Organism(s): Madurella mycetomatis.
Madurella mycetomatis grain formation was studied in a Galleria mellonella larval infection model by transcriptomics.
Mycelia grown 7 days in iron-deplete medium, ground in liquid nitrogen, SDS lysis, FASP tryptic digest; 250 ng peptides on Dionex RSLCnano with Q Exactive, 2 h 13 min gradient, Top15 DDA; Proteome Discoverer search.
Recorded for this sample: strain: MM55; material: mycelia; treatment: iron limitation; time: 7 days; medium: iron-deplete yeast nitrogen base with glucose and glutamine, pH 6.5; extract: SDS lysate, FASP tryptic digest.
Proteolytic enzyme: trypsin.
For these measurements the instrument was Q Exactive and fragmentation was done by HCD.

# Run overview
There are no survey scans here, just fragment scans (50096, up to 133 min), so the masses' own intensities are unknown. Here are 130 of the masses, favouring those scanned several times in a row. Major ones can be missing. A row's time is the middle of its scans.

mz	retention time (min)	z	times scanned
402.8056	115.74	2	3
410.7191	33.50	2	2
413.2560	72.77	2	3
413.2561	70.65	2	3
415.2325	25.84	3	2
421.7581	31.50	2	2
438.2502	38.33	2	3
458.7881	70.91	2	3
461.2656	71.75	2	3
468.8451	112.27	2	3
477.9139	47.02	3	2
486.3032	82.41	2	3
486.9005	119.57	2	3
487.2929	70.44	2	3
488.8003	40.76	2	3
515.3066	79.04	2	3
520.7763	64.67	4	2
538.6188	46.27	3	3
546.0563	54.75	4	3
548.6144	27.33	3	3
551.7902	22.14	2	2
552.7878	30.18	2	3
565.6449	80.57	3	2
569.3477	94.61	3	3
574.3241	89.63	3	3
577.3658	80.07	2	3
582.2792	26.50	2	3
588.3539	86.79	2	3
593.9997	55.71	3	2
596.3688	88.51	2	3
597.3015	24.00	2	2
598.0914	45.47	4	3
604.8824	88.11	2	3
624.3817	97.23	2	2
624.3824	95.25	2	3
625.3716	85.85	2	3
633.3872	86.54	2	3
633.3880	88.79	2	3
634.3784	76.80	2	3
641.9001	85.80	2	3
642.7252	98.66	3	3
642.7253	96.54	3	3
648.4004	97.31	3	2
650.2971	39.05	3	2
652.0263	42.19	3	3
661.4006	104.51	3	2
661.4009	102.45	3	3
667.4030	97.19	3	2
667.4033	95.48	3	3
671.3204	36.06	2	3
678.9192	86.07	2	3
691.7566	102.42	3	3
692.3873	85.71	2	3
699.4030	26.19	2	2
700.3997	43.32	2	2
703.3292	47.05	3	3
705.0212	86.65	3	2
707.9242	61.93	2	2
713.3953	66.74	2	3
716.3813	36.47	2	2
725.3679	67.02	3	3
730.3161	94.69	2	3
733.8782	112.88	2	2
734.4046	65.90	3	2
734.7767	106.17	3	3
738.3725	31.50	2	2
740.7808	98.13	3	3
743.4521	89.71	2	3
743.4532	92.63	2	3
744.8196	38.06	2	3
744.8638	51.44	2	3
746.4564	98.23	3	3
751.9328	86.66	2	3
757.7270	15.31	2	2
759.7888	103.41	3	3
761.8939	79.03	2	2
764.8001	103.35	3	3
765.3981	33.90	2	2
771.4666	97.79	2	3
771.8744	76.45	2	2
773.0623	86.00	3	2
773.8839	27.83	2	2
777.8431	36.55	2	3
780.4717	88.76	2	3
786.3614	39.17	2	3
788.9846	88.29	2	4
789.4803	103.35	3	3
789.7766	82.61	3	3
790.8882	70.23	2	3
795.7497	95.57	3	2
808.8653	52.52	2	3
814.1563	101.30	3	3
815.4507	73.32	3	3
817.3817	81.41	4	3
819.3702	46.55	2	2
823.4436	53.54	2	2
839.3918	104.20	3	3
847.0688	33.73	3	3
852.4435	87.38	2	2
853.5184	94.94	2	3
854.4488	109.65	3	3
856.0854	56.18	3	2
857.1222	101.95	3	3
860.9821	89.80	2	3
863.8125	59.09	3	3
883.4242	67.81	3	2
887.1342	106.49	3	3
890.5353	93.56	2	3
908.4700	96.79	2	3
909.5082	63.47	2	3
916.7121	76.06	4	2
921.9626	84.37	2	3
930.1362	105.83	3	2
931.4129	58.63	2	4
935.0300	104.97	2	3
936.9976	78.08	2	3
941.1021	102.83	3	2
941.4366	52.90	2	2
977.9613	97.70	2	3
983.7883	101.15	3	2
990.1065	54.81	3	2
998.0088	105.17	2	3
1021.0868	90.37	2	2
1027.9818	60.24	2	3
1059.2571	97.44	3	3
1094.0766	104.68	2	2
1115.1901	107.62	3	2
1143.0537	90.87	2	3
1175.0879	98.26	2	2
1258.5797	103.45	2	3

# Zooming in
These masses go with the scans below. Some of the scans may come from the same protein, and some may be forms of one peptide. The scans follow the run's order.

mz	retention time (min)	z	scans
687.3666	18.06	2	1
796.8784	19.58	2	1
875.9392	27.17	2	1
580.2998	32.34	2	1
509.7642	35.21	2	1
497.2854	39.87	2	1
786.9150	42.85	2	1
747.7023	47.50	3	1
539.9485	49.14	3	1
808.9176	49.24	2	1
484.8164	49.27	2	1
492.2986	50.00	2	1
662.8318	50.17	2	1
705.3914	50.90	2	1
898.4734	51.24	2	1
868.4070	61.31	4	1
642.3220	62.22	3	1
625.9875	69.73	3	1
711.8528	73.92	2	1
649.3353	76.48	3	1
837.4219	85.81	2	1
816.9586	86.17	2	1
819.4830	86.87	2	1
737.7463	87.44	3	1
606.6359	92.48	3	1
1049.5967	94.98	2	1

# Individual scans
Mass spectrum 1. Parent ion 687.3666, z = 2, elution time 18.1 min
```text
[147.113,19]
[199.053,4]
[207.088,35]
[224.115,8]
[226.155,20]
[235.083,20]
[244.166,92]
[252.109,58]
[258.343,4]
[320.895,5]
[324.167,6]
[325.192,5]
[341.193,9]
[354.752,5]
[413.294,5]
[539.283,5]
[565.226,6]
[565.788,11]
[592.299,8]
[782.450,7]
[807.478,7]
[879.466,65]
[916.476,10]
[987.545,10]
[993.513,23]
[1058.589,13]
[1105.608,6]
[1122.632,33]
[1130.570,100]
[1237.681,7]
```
Fragment assignments: 147.113: y1, 244.166: y2, 1122.632: y10, 252.109: b2, 592.299: b5, 916.476: b8, 1130.570: b10, 565.788: b10^2, 226.155: y2-18, 1105.608: y10-17, 235.083: b2-17, 224.115: a2, 341.193: PSR internal, 539.283: PVQVD internal
Peptide: HNPSRPVQVDPK
Match probability: 90%
Other candidates: none
Protein: Vacuolar protein sorting-associated protein 1 (MMYC01_209083, A0A175VUR8)

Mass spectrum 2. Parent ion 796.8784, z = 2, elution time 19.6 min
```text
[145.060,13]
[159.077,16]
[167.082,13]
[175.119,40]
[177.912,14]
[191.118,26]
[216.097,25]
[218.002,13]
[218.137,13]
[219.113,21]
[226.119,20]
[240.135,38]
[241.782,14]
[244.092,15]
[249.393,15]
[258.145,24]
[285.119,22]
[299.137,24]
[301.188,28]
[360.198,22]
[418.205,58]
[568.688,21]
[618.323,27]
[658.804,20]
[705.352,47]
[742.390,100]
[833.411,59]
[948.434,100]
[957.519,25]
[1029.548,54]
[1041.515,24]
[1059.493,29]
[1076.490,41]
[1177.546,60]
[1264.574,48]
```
Fragment assignments: 175.119: y1, 418.205: y4, 618.323: y6, 705.352: y7, 833.411: y8, 948.434: y9, 1177.546: y11, 1264.574: y12, 258.145: b3, 1076.490: b11, 240.135: b3-18, 145.060: SG internal, 159.077: AS internal, 216.097: QS internal, 244.092: QD internal
Peptide: ISGASTQDQSTVGGER
Match probability: 99%
Other candidates: none
Protein: Phosphatase PSR1 (MMYC01_200656, A0A175WIJ2)

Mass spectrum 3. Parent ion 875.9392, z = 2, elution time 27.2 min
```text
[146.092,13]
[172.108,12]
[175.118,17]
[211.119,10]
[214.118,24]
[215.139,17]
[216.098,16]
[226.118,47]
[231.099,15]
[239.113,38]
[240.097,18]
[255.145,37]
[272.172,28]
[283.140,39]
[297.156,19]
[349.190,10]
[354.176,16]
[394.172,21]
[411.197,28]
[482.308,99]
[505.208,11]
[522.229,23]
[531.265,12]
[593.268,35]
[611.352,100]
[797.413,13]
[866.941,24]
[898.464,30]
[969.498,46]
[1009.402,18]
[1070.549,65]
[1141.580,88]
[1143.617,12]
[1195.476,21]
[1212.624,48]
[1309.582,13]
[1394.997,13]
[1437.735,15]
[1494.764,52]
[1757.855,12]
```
Fragment assignments: 175.118: y1, 272.172: y2, 482.308: y4, 611.352: y5, 797.413: y7, 898.464: y8, 969.498: y9, 1070.549: y10, 1141.580: y11, 1212.624: y12, 1437.735: y14, 1494.764: y15, 411.197: b4, 255.145: y2-17, 239.113: b2-18, 240.097: b2-17, 394.172: b4-17, 522.229: b5-17, 593.268: b6-17, 866.941: prec-18^2, 226.118: PQ internal, 283.140: QGP internal, 297.156: PQA internal, 354.176: GPQA internal
Peptide: QQGPQAATATADEPLPR
Match probability: 99%
Other candidates: none
Protein: Phosphatase PSR1 (MMYC01_200656, A0A175WIJ2)

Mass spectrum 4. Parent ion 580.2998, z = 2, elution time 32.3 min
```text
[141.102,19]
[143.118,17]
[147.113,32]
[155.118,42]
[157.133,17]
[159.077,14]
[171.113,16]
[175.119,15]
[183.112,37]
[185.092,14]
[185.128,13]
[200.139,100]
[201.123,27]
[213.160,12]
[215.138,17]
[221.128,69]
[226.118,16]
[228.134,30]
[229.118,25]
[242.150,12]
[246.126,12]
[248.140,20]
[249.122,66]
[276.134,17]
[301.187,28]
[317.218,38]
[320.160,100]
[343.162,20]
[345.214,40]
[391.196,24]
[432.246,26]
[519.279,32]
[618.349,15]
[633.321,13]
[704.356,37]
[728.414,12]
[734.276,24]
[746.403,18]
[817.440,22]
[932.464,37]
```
Fragment assignments: 147.113: y1, 317.218: y3, 432.246: y4, 519.279: y5, 633.321: y6, 704.356: y7, 817.440: y8, 932.464: y9, 228.134: b2, 343.162: b3, 200.139: a2
Peptide: NIDLANSDGLK
Match probability: 99%
Other candidates: none
Protein: Vacuolar protein sorting-associated protein 1 (MMYC01_209083, A0A175VUR8)

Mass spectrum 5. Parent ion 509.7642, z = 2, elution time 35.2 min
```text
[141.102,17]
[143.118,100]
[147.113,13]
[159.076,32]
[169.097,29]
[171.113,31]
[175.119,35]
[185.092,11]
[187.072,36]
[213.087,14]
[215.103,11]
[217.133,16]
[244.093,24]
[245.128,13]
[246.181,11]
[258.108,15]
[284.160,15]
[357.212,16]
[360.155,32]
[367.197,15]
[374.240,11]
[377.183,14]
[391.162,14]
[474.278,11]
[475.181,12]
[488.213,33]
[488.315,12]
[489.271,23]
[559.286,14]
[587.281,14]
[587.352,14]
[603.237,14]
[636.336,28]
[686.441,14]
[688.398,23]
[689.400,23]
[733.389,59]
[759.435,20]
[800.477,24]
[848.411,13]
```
Fragment assignments: 147.113: y1, 246.181: y2, 374.240: y3, 489.271: y4, 636.336: y5, 733.389: y6, 367.197: y6^2, 848.411: y7, 171.113: b2, 357.212: y3-17, 143.118: a2, 360.155: DPF internal, 391.162: FDQ internal, 475.181: DPFD internal, 488.213: PFDQ internal, 587.281: PFDQV internal
Peptide: AVDPFDQVK
Match probability: 99%
Other candidates: none
Protein: Vacuolar protein sorting-associated protein 1 (MMYC01_209083, A0A175VUR8)

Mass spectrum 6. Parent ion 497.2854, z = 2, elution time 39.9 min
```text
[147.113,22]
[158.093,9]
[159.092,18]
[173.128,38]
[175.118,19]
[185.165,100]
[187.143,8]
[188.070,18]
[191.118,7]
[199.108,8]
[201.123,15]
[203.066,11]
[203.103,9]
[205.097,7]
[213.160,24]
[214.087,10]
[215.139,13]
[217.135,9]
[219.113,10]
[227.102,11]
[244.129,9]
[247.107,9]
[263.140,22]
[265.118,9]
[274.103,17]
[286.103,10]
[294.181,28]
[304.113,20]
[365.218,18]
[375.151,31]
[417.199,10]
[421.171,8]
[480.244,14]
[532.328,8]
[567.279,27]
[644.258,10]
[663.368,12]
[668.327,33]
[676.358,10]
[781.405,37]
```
Fragment assignments: 147.113: y1, 294.181: y2, 365.218: y3, 480.244: y4, 567.279: y5, 668.327: y6, 781.405: y7, 213.160: b2, 185.165: a2, 187.143: IT-28 internal, 191.118: AF-28 internal, 203.066: SD internal, 215.139: IT internal, 219.113: AF internal, 274.103: SDA internal, 286.103: TSD-18 internal, 304.113: TSD internal, 375.151: TSDA internal, 417.199: ITSD internal, 421.171: SDAF internal
Peptide: LVITSDAFK
Match probability: 99%
Other candidates: none
Protein: UV-induced protein uvi31 (MMYC01_204125, A0A175W9H6)

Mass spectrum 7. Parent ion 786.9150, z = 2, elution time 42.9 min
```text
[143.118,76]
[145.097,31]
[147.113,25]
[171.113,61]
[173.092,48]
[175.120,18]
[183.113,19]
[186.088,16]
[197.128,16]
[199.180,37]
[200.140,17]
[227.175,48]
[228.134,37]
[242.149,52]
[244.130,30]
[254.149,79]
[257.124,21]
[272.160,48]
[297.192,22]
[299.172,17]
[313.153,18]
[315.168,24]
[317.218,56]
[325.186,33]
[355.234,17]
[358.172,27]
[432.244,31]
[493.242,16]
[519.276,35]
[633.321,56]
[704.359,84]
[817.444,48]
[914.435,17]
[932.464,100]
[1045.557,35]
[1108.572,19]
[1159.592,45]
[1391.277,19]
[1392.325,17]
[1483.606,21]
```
Against scan 4, the neutral mass is about 413.23 Da heavier. Recurring here: that scan's y1, y3, y4, y5, y6, y7, y8 and y9.
Fragment assignments: 147.113: y1, 317.218: y3, 432.244: y4, 519.276: y5, 633.321: y6, 704.359: y7, 817.444: y8, 932.464: y9, 1045.557: y10, 1159.592: y11, 171.113: b2, 272.160: b3, 254.149: b3-18, 325.186: b4-18, 143.118: a2, 145.097: TA-28 internal, 173.092: TA internal, 186.088: AN internal, 200.140: NI-28 internal, 228.134: NI internal, 244.130: TAA internal, 257.124: AAN internal, 299.172: ANI internal, 358.172: TAAN internal
Peptide: AVTAANIDLANSDGLK
Match probability: 99%
Other candidates: none
Protein: Vacuolar protein sorting-associated protein 1 (MMYC01_209083, A0A175VUR8)

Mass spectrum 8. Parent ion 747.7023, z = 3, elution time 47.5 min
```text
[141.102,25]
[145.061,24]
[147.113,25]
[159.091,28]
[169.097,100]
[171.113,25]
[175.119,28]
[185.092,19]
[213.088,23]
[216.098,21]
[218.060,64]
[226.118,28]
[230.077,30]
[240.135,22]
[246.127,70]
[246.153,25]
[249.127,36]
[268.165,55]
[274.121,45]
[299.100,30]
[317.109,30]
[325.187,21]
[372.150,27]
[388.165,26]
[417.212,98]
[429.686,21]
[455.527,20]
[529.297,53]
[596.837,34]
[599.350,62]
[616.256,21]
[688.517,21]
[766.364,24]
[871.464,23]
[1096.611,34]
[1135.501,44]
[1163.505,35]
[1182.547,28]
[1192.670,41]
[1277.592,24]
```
Fragment assignments: 147.113: y1, 599.350: y6, 1192.670: y12, 596.837: y12^2, 230.077: b3, 317.109: b4, 299.100: b4-18, 145.061: a2
Peptide: DGGSMIC[Carbamidomethyl]INTPPDVGKPAGLNK
Match probability: 60%
Other candidates: none
Protein: Reticulon-4-interacting protein 1, mitochondrial (MMYC01_201075, A0A175WFP2), if the peptide is right

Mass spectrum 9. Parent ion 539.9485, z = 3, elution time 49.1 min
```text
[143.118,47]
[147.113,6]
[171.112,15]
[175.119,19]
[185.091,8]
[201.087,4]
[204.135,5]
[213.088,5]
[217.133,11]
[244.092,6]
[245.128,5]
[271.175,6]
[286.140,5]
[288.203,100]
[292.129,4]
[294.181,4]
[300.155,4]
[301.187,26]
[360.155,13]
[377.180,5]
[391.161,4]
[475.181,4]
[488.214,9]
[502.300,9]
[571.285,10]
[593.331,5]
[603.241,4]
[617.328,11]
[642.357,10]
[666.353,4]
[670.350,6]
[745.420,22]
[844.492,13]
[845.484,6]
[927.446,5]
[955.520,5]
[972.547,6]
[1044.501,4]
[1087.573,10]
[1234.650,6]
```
Fragment assignments: 175.119: y1, 288.203: y2, 502.300: y4, 617.328: y5, 745.420: y6, 844.492: y7, 972.547: y8, 1087.573: y9, 1234.650: y10, 666.353: y11^2, 171.112: b2, 286.140: b3, 271.175: y2-17, 955.520: y8-17, 143.118: a2, 185.091: DP-28 internal, 213.088: DP internal, 217.133: PF-28 internal, 244.092: DQ internal, 245.128: PF internal, 360.155: DPF internal, 391.161: FDQ internal, 475.181: DPFD internal, 488.214: PFDQ internal
Peptide: AVDPFDQVKDVDIR selected as M+1
Match probability: 99%
Other candidates: none
Protein: Vacuolar protein sorting-associated protein 1 (MMYC01_209083, A0A175VUR8)

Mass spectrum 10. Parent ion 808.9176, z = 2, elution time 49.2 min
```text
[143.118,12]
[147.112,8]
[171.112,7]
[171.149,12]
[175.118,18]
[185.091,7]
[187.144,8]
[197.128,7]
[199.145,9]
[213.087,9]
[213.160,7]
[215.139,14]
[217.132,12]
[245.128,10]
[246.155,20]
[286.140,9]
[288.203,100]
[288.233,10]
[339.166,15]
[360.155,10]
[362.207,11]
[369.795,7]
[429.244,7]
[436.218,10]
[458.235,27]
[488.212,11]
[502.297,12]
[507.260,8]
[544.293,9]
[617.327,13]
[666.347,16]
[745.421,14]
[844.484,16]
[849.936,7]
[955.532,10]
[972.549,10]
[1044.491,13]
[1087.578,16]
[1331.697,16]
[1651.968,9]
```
Against scan 5, this peptide measures about 598.31 Da heavier. Recurring here: scan 5's b2. Shifted by that mass: scan 5's y1 to 745.421 (y6 here), y2 to 844.484 (y7 here), y3 to 972.549 (y8 here), y4 to 1087.578 (y9 here), y6 to 1331.697 (y11 here).
Fragment assignments: 175.118: y1, 288.203: y2, 502.297: y4, 617.327: y5, 745.421: y6, 844.484: y7, 972.549: y8, 1087.578: y9, 544.293: y9^2, 1331.697: y11, 666.347: y11^2, 171.112: b2, 286.140: b3, 955.532: y8-17, 143.118: a2, 185.091: DP-28 internal, 213.087: DP internal, 217.132: PF-28 internal, 245.128: PF internal, 360.155: DPF internal, 488.212: PFDQ internal
Peptide: AVDPFDQVKDVDIR
Match probability: 99%
Other candidates: none
Protein: Vacuolar protein sorting-associated protein 1 (MMYC01_209083, A0A175VUR8)

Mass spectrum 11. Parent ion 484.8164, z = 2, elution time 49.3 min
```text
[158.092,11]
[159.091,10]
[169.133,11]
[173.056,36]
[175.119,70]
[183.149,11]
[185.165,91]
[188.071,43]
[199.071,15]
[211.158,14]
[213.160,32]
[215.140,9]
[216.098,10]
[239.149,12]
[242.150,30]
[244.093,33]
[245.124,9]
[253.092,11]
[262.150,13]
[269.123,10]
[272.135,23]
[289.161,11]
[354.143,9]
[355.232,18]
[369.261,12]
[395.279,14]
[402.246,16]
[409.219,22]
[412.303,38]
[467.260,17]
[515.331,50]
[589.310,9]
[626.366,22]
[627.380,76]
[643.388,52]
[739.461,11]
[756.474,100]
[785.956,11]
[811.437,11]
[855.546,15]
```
Fragment assignments: 175.119: y1, 289.161: y2, 402.246: y3, 515.331: y4, 643.388: y5, 756.474: y6, 855.546: y7, 213.160: b2, 158.092: y1-17, 272.135: y2-17, 626.366: y5-17, 185.165: a2, 242.150: LQ internal, 355.232: LQL internal
Peptide: LVLQLINR
Match probability: 99%
Other candidates: none
Protein: Vacuolar protein sorting-associated protein 1 (MMYC01_209083, A0A175VUR8)

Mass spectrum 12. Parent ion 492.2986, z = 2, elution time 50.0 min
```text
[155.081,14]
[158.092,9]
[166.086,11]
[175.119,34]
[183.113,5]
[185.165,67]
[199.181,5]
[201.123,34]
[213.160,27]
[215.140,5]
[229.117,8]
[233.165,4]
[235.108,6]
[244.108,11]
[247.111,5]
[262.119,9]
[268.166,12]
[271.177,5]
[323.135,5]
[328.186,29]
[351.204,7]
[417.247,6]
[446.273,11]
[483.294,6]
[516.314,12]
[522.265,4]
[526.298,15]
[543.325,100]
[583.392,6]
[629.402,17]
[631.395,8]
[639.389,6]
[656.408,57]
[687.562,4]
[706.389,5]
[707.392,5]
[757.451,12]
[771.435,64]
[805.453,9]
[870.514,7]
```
Fragment assignments: 175.119: y1, 446.273: y4, 543.325: y5, 656.408: y6, 771.435: y7, 213.160: b2, 328.186: b3, 158.092: y1-17, 526.298: y5-17, 185.165: a2, 483.294: prec-18^2, 155.081: PG internal, 201.123: DL-28 internal, 215.140: LT internal, 229.117: DL internal, 268.166: LPG internal
Peptide: LVDLPGLTR
Match probability: 99%
Other candidates: none
Protein: Vacuolar protein sorting-associated protein 1 (MMYC01_209083, A0A175VUR8)

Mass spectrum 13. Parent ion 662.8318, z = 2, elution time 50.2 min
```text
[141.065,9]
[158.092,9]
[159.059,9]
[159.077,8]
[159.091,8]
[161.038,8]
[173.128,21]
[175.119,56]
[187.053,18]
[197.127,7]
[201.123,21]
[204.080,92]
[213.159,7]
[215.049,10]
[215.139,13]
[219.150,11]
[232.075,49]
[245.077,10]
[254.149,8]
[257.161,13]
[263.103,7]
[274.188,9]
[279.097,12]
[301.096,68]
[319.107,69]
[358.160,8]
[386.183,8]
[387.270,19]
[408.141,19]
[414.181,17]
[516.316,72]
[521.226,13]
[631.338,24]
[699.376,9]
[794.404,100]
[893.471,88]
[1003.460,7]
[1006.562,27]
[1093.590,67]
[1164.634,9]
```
Fragment assignments: 175.119: y1, 274.188: y2, 387.270: y3, 516.316: y4, 631.338: y5, 794.404: y6, 893.471: y7, 1006.562: y8, 1093.590: y9, 1164.634: y10, 232.075: b2, 319.107: b3, 158.092: y1-17, 257.161: y2-17, 301.096: b3-18, 414.181: b4-18, 204.080: a2, 141.065: AS-18 internal, 159.077: AS internal, 173.128: SL-28 internal, 201.123: SL internal, 213.159: LV internal, 245.077: DE internal, 279.097: YD internal, 358.160: DEL internal, 408.141: YDE internal, 521.226: YDEL internal
Peptide: C[Carbamidomethyl]ASLVYDELVR
Match probability: 99%
Other candidates: none
Protein: Vacuolar protein sorting-associated protein 1 (MMYC01_209083, A0A175VUR8)

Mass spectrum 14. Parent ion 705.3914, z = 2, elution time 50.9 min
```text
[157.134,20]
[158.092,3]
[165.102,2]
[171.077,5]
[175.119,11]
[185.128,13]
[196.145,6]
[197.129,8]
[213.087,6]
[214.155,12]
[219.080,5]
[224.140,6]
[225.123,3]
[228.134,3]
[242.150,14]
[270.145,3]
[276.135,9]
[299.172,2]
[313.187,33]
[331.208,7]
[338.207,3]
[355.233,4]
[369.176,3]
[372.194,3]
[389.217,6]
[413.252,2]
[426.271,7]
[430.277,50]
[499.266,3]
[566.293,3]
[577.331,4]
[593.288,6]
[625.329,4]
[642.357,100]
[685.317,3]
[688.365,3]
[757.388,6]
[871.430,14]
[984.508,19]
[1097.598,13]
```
Fragment assignments: 984.508: y8, 185.128: b2, 242.150: b3, 313.187: b4, 426.271: b5, 224.140: b3-18, 157.134: a2, 214.155: a3, 355.233: LGAL internal
Peptide: ALGALTPYETFVK
Match probability: 45%
Other candidates: none
Protein: Trehalase (MMYC01_208105, A0A175W0E8), if the peptide is right

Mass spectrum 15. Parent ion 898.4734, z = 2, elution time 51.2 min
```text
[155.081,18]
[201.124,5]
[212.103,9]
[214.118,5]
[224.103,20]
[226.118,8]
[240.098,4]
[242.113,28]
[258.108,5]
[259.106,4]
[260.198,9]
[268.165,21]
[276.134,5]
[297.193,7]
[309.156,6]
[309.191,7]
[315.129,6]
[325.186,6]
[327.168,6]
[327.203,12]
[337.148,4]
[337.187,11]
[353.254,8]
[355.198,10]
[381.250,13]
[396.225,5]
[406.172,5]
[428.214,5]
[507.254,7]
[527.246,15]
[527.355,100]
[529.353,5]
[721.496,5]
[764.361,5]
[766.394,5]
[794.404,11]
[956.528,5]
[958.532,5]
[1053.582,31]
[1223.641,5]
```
Fragment assignments: 260.198: y2, 527.355: y5, 956.528: y10, 1053.582: y11, 1223.641: y13-18, 337.148: b4-18, 212.103: PGG internal, 224.103: PGS-18 internal, 226.118: APG internal, 242.113: PGS internal, 268.165: PGL internal, 325.186: PGGI internal, 355.198: PGSL internal, 381.250: PGLI internal, 527.246: PGGISD internal
Peptide: EAPGSLSTPGGISDPGLIK
Match probability: 60%
Other candidates: none
Protein: Vacuolar protein sorting-associated protein 1 (MMYC01_209083, A0A175VUR8), if the peptide is right

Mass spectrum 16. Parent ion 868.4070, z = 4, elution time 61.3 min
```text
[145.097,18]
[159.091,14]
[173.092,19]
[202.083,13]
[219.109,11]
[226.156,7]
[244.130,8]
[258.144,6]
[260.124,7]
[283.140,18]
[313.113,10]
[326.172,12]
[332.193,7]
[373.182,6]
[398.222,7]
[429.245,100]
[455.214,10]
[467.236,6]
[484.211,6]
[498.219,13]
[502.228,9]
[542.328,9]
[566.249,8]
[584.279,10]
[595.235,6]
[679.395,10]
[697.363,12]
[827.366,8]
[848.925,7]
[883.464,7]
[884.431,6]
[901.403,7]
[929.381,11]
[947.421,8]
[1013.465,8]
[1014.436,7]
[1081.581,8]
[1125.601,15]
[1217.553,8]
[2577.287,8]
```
Fragment assignments: 332.193: y3, 429.245: y4, 542.328: y5, 679.395: y6, 1125.601: y10, 173.092: b2, 260.124: b3, 502.228: b5, 258.144: y2-17, 484.211: b5-18, 145.097: a2, 202.083: SN internal, 244.130: DK internal, 283.140: PGQ internal, 398.222: FLH internal, 498.219: PN[Deamidated]GLD internal, 159.091: imm(W)
Peptide: TASNQPN[Deamidated]GLDNTTDKAANTDEWGEFLHIPGQK
Match probability: 65%
Other candidates: TASNQPNGLDN[Deamidated]TTDKAANTDEWGEFLHIPGQK - 10%; TASNQPNGLDNTTDKAAN[Deamidated]TDEWGEFLHIPGQK - 10%
Protein: Vacuolar protein sorting-associated protein 1 (MMYC01_209083, A0A175VUR8)

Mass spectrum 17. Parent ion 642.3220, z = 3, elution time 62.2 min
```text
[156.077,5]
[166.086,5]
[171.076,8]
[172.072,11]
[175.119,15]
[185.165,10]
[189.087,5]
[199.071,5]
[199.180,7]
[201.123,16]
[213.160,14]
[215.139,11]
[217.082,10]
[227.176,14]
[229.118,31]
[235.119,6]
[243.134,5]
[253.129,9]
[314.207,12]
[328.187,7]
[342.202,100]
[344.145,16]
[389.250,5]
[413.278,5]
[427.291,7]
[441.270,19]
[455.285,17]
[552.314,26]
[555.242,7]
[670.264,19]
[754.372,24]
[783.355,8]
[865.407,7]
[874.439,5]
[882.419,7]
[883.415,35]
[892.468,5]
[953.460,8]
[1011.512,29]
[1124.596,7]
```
Fragment assignments: 175.119: y1, 389.250: y3, 552.314: y4, 754.372: y6, 883.415: y7, 1011.512: y8, 1124.596: y9, 865.407: y7-18, 199.071: b2-17, 555.242: b5-18, 670.264: b6-18, 783.355: b7-18, 342.202: DLL internal, 344.145: LDD internal
Peptide: QSELDDLLKESDYTIR
Match probability: 90%
Other candidates: none
Protein: Vacuolar protein sorting-associated protein 1 (MMYC01_209083, A0A175VUR8)

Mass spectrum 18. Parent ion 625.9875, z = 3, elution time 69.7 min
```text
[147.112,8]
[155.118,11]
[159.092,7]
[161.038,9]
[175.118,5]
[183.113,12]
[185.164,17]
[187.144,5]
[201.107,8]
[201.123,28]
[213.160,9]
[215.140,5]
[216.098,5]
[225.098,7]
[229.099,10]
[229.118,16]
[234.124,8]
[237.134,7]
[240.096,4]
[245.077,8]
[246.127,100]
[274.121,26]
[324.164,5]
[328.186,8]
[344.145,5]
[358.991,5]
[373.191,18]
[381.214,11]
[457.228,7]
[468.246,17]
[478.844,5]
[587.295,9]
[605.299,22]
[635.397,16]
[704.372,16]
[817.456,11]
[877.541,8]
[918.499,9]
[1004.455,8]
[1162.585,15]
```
Fragment assignments: 147.112: y1, 381.214: y3, 468.246: y4, 605.299: y5, 704.372: y6, 817.456: y7, 918.499: y8, 1162.585: y10, 274.121: b2, 373.191: b3, 587.295: y5-18, 246.127: a2, 185.164: LV-28 internal, 187.144: TL-28 internal, 201.123: LD-28 internal, 213.160: LV internal, 215.140: TL internal, 225.098: HS internal, 229.118: LD internal, 237.134: VH internal, 245.077: DE internal, 324.164: VHS internal, 328.186: VLD internal, 344.145: DLD internal, 457.228: LDLD internal
Peptide: C[Carbamidomethyl]LVLDLDETLVHSSFK
Match probability: 99%
Other candidates: none
Protein: Phosphatase PSR1 (MMYC01_200656, A0A175WIJ2)

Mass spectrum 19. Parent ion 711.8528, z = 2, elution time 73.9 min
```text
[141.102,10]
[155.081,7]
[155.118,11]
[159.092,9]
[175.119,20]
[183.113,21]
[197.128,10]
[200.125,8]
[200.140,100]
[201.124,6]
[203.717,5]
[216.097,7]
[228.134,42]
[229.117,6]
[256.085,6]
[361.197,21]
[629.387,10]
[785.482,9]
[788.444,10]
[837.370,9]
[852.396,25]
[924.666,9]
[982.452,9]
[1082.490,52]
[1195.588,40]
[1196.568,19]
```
Fragment assignments: 175.119: y1, 361.197: y2, 852.396: y6, 1082.490: y8, 1195.588: y9, 228.134: b2, 200.140: a2, 216.097: TN internal, 159.092: imm(W)
Peptide: NIITEFTNEWR
Match probability: 99%
Other candidates: none
Protein: Vacuolar protein sorting-associated protein 1 (MMYC01_209083, A0A175VUR8)

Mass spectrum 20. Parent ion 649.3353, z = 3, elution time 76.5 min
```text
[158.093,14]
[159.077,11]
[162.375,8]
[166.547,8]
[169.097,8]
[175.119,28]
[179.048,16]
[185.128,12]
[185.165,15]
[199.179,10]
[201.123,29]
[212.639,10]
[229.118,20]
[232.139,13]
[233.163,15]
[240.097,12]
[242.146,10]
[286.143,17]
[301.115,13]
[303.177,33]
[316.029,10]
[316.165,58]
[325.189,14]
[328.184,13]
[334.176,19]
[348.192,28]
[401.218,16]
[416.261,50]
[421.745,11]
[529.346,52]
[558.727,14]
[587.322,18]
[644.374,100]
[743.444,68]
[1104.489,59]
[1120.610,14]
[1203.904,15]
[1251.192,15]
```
Fragment assignments: 175.119: y1, 232.139: y2, 303.177: y3, 416.261: y4, 529.346: y5, 644.374: y6, 743.444: y7, 587.322: b5, 1104.489: b10, 158.093: y1-17, 325.189: b3-18, 159.077: GT internal, 185.128: LA internal, 201.123: DL-28 internal, 229.118: DL internal, 328.184: VDL internal
Peptide: KVDLMDEGTDVVDILAGR
Match probability: 99%
Other candidates: none
Protein: Vacuolar protein sorting-associated protein 1 (MMYC01_209083, A0A175VUR8)

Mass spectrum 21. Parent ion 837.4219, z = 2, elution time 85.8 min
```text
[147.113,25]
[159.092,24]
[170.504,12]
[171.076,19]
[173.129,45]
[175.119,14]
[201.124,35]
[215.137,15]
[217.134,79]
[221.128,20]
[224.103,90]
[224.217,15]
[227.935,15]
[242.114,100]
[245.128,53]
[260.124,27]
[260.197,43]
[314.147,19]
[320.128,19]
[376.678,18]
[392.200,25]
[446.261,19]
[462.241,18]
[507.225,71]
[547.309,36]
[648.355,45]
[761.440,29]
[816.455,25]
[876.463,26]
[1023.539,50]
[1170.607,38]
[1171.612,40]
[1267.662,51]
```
Fragment assignments: 147.113: y1, 260.197: y2, 446.261: y4, 547.309: y5, 648.355: y6, 761.440: y7, 876.463: y8, 1023.539: y9, 1170.607: y10, 1267.662: y11, 260.124: b3, 242.114: b3-18, 215.137: LT internal, 217.134: FP-28 internal, 245.128: FP internal, 392.200: FPF internal, 507.225: PFFD internal, 1171.612: y10 13C
Peptide: ASTFPFFDLTTGELK
Match probability: 99%
Other candidates: none
Protein: FAD-dependent urate hydroxylase (MMYC01_200397, A0A175WGQ0)

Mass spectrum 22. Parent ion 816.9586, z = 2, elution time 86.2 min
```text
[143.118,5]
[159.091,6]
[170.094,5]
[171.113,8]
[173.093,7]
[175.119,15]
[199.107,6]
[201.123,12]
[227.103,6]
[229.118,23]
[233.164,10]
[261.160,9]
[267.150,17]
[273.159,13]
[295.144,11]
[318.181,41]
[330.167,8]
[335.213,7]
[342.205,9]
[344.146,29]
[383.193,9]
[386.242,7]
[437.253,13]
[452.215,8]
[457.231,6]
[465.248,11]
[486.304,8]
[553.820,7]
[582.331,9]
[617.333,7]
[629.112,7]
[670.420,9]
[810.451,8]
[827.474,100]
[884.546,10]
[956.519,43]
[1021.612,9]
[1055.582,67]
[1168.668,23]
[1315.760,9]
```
Fragment assignments: 175.119: y1, 617.333: y6, 827.474: y8, 956.519: y9, 1055.582: y10, 1168.668: y11, 171.113: b2, 318.181: b3, 465.248: b4, 810.451: y8-17, 143.118: a2, 437.253: a4, 199.107: EP-28 internal, 201.123: VE-28 internal, 227.103: EP internal, 229.118: VE internal, 233.164: LF-28 internal, 261.160: LF internal, 267.150: FF-28 internal, 295.144: FF internal, 342.205: IVE internal
Peptide: GLFFIVEPLGSNLAR
Match probability: 99%
Other candidates: none
Protein: Reticulon-4-interacting protein 1, mitochondrial (MMYC01_201075, A0A175WFP2)

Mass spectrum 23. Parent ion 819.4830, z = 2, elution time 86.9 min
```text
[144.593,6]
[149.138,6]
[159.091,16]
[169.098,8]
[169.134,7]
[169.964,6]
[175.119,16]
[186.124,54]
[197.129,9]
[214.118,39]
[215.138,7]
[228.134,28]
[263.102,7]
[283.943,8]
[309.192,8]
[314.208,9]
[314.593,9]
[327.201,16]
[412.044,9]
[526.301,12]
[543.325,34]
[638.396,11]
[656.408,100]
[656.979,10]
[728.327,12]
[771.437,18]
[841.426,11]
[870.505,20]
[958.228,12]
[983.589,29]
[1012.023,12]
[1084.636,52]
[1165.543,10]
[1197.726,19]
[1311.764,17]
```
Compared with scan 12, this peptide measures about 654.37 Da heavier. The peaks in common include that scan's y1, y5, y6 and y7.
Fragment assignments: 175.119: y1, 543.325: y5, 656.408: y6, 771.437: y7, 870.505: y8, 983.589: y9, 1084.636: y10, 1197.726: y11, 1311.764: y12, 214.118: b2, 327.201: b3, 526.301: y5-17, 638.396: y6-18, 309.192: b3-18, 186.124: a2, 197.129: LT-18 internal, 215.138: LT internal, 228.134: LN internal, 314.208: TLV internal
Peptide: NVLNLTLVDLPGLTR
Match probability: 99%
Other candidates: none
Protein: Vacuolar protein sorting-associated protein 1 (MMYC01_209083, A0A175VUR8)

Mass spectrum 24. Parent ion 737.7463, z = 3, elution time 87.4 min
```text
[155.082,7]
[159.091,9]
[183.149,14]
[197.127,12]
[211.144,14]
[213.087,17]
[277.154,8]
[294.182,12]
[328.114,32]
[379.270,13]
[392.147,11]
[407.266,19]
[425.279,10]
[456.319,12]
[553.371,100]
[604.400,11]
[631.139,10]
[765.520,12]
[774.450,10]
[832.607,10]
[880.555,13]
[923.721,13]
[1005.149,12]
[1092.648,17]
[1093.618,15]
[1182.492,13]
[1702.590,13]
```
Fragment assignments: 456.319: y4, 553.371: y5, 765.520: y7, 880.555: y8, 1092.648: y10, 294.182: PPV internal, 328.114: PDD internal, 392.147: DFE internal, 407.266: VLPP internal
Peptide: YKDFELPLLPDDVLPPVIK
Match probability: 90%
Other candidates: none
Protein: Uncharacterized protein (MMYC01_206147, A0A175W117)

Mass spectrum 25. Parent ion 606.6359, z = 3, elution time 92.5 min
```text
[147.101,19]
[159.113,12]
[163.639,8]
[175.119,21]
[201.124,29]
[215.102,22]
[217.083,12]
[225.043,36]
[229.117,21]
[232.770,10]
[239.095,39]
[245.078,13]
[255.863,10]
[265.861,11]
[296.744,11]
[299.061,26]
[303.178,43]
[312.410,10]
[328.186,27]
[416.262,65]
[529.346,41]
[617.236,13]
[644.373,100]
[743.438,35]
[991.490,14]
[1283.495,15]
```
Against scan 20, this peptide measures about 128.10 Da lighter. The peaks in common include scan 20's y1, y3, y4, y5, y6 and y7.
Fragment assignments: 175.119: y1, 303.178: y3, 416.262: y4, 529.346: y5, 644.373: y6, 743.438: y7, 215.102: b2, 328.186: b3, 201.124: DL-28 internal, 217.083: TD internal, 229.117: DL internal, 245.078: DE internal
Peptide: VDLMDEGTDVVDILAGR
Match probability: 99%
Other candidates: none
Protein: Vacuolar protein sorting-associated protein 1 (MMYC01_209083, A0A175VUR8)

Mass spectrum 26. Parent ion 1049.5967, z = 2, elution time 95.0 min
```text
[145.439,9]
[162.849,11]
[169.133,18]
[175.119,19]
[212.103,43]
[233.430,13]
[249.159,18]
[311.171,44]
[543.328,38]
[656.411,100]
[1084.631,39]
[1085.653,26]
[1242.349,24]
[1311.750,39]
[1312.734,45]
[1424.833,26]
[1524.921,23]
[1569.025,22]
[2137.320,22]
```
Relative to scan 23, this peptide measures about 460.23 Da heavier. Shared peaks include scan 23's y1, y5, y6, y10 and y12.
Fragment assignments: 175.119: y1, 543.328: y5, 656.411: y6, 1084.631: y10, 1311.750: y12, 1424.833: y13, 249.159: a2, 212.103: PN internal, 311.171: PNV internal
Peptide: IYSPNVLNLTLVDLPGLTR
Match probability: 90%
Other candidates: none
Protein: Vacuolar protein sorting-associated protein 1 (MMYC01_209083, A0A175VUR8)

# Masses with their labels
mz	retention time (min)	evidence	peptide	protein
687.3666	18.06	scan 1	HNPSRPVQVDPK	Vacuolar protein sorting-associated protein 1 (A0A175VUR8)
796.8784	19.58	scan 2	ISGASTQDQSTVGGER	Phosphatase PSR1 (A0A175WIJ2)
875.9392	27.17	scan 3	QQGPQAATATADEPLPR	Phosphatase PSR1 (A0A175WIJ2)
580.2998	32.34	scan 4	NIDLANSDGLK	Vacuolar protein sorting-associated protein 1 (A0A175VUR8)
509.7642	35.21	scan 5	AVDPFDQVK	Vacuolar protein sorting-associated protein 1 (A0A175VUR8)
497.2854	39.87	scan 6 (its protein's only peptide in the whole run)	LVITSDAFK	UV-induced protein uvi31 (A0A175W9H6) (rests on one peptide)
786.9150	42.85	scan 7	AVTAANIDLANSDGLK	Vacuolar protein sorting-associated protein 1 (A0A175VUR8)
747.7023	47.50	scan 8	DGGSMIC[Carbamidomethyl]INTPPDVGKPAGLNK (uncertain)	Reticulon-4-interacting protein 1, mitochondrial (A0A175WFP2), if the peptide is right
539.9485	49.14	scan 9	AVDPFDQVKDVDIR selected as M+1	Vacuolar protein sorting-associated protein 1 (A0A175VUR8)
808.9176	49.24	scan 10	AVDPFDQVKDVDIR	Vacuolar protein sorting-associated protein 1 (A0A175VUR8)
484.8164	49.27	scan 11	LVLQLINR	Vacuolar protein sorting-associated protein 1 (A0A175VUR8)
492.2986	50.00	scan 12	LVDLPGLTR	Vacuolar protein sorting-associated protein 1 (A0A175VUR8)
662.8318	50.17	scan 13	C[Carbamidomethyl]ASLVYDELVR	Vacuolar protein sorting-associated protein 1 (A0A175VUR8)
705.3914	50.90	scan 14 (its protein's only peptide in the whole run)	ALGALTPYETFVK (only a guess)	Trehalase (A0A175W0E8), if the peptide is right (rests on one peptide)
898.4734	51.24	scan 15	EAPGSLSTPGGISDPGLIK (uncertain)	Vacuolar protein sorting-associated protein 1 (A0A175VUR8), if the peptide is right
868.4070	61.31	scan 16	TASNQPN[Deamidated]GLDNTTDKAANTDEWGEFLHIPGQK (uncertain)	Vacuolar protein sorting-associated protein 1 (A0A175VUR8)
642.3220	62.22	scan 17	QSELDDLLKESDYTIR	Vacuolar protein sorting-associated protein 1 (A0A175VUR8)
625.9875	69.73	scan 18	C[Carbamidomethyl]LVLDLDETLVHSSFK	Phosphatase PSR1 (A0A175WIJ2)
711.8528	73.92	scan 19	NIITEFTNEWR	Vacuolar protein sorting-associated protein 1 (A0A175VUR8)
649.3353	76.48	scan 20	KVDLMDEGTDVVDILAGR	Vacuolar protein sorting-associated protein 1 (A0A175VUR8)
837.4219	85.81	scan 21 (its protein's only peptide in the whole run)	ASTFPFFDLTTGELK	FAD-dependent urate hydroxylase (A0A175WGQ0) (rests on one peptide)
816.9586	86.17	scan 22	GLFFIVEPLGSNLAR	Reticulon-4-interacting protein 1, mitochondrial (A0A175WFP2)
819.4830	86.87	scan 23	NVLNLTLVDLPGLTR	Vacuolar protein sorting-associated protein 1 (A0A175VUR8)
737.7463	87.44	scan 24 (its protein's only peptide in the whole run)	YKDFELPLLPDDVLPPVIK	Uncharacterized protein (A0A175W117) (rests on one peptide)
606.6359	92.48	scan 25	VDLMDEGTDVVDILAGR	Vacuolar protein sorting-associated protein 1 (A0A175VUR8)
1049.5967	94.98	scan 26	IYSPNVLNLTLVDLPGLTR	Vacuolar protein sorting-associated protein 1 (A0A175VUR8)

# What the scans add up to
- Scans 1, 4, 5, 7, 9, 10, 11, 12, 13, 16, 17, 19, 20, 23, 25 and 26: 15 peptides of Vacuolar protein sorting-associated protein 1 (MMYC01_209083, A0A175VUR8). These scans cover residues 80-119, 153-171, 202-217, 235-252, 357-367, 402-415, 453-463, 535-546 and 661-676 of its 699 residues. Scan 15 may belong here too.
- Scans 2, 3 and 18: 3 peptides of Phosphatase PSR1 (MMYC01_200656, A0A175WIJ2). These scans cover residues 201-216, 274-290 and 339-354 of its 524 residues.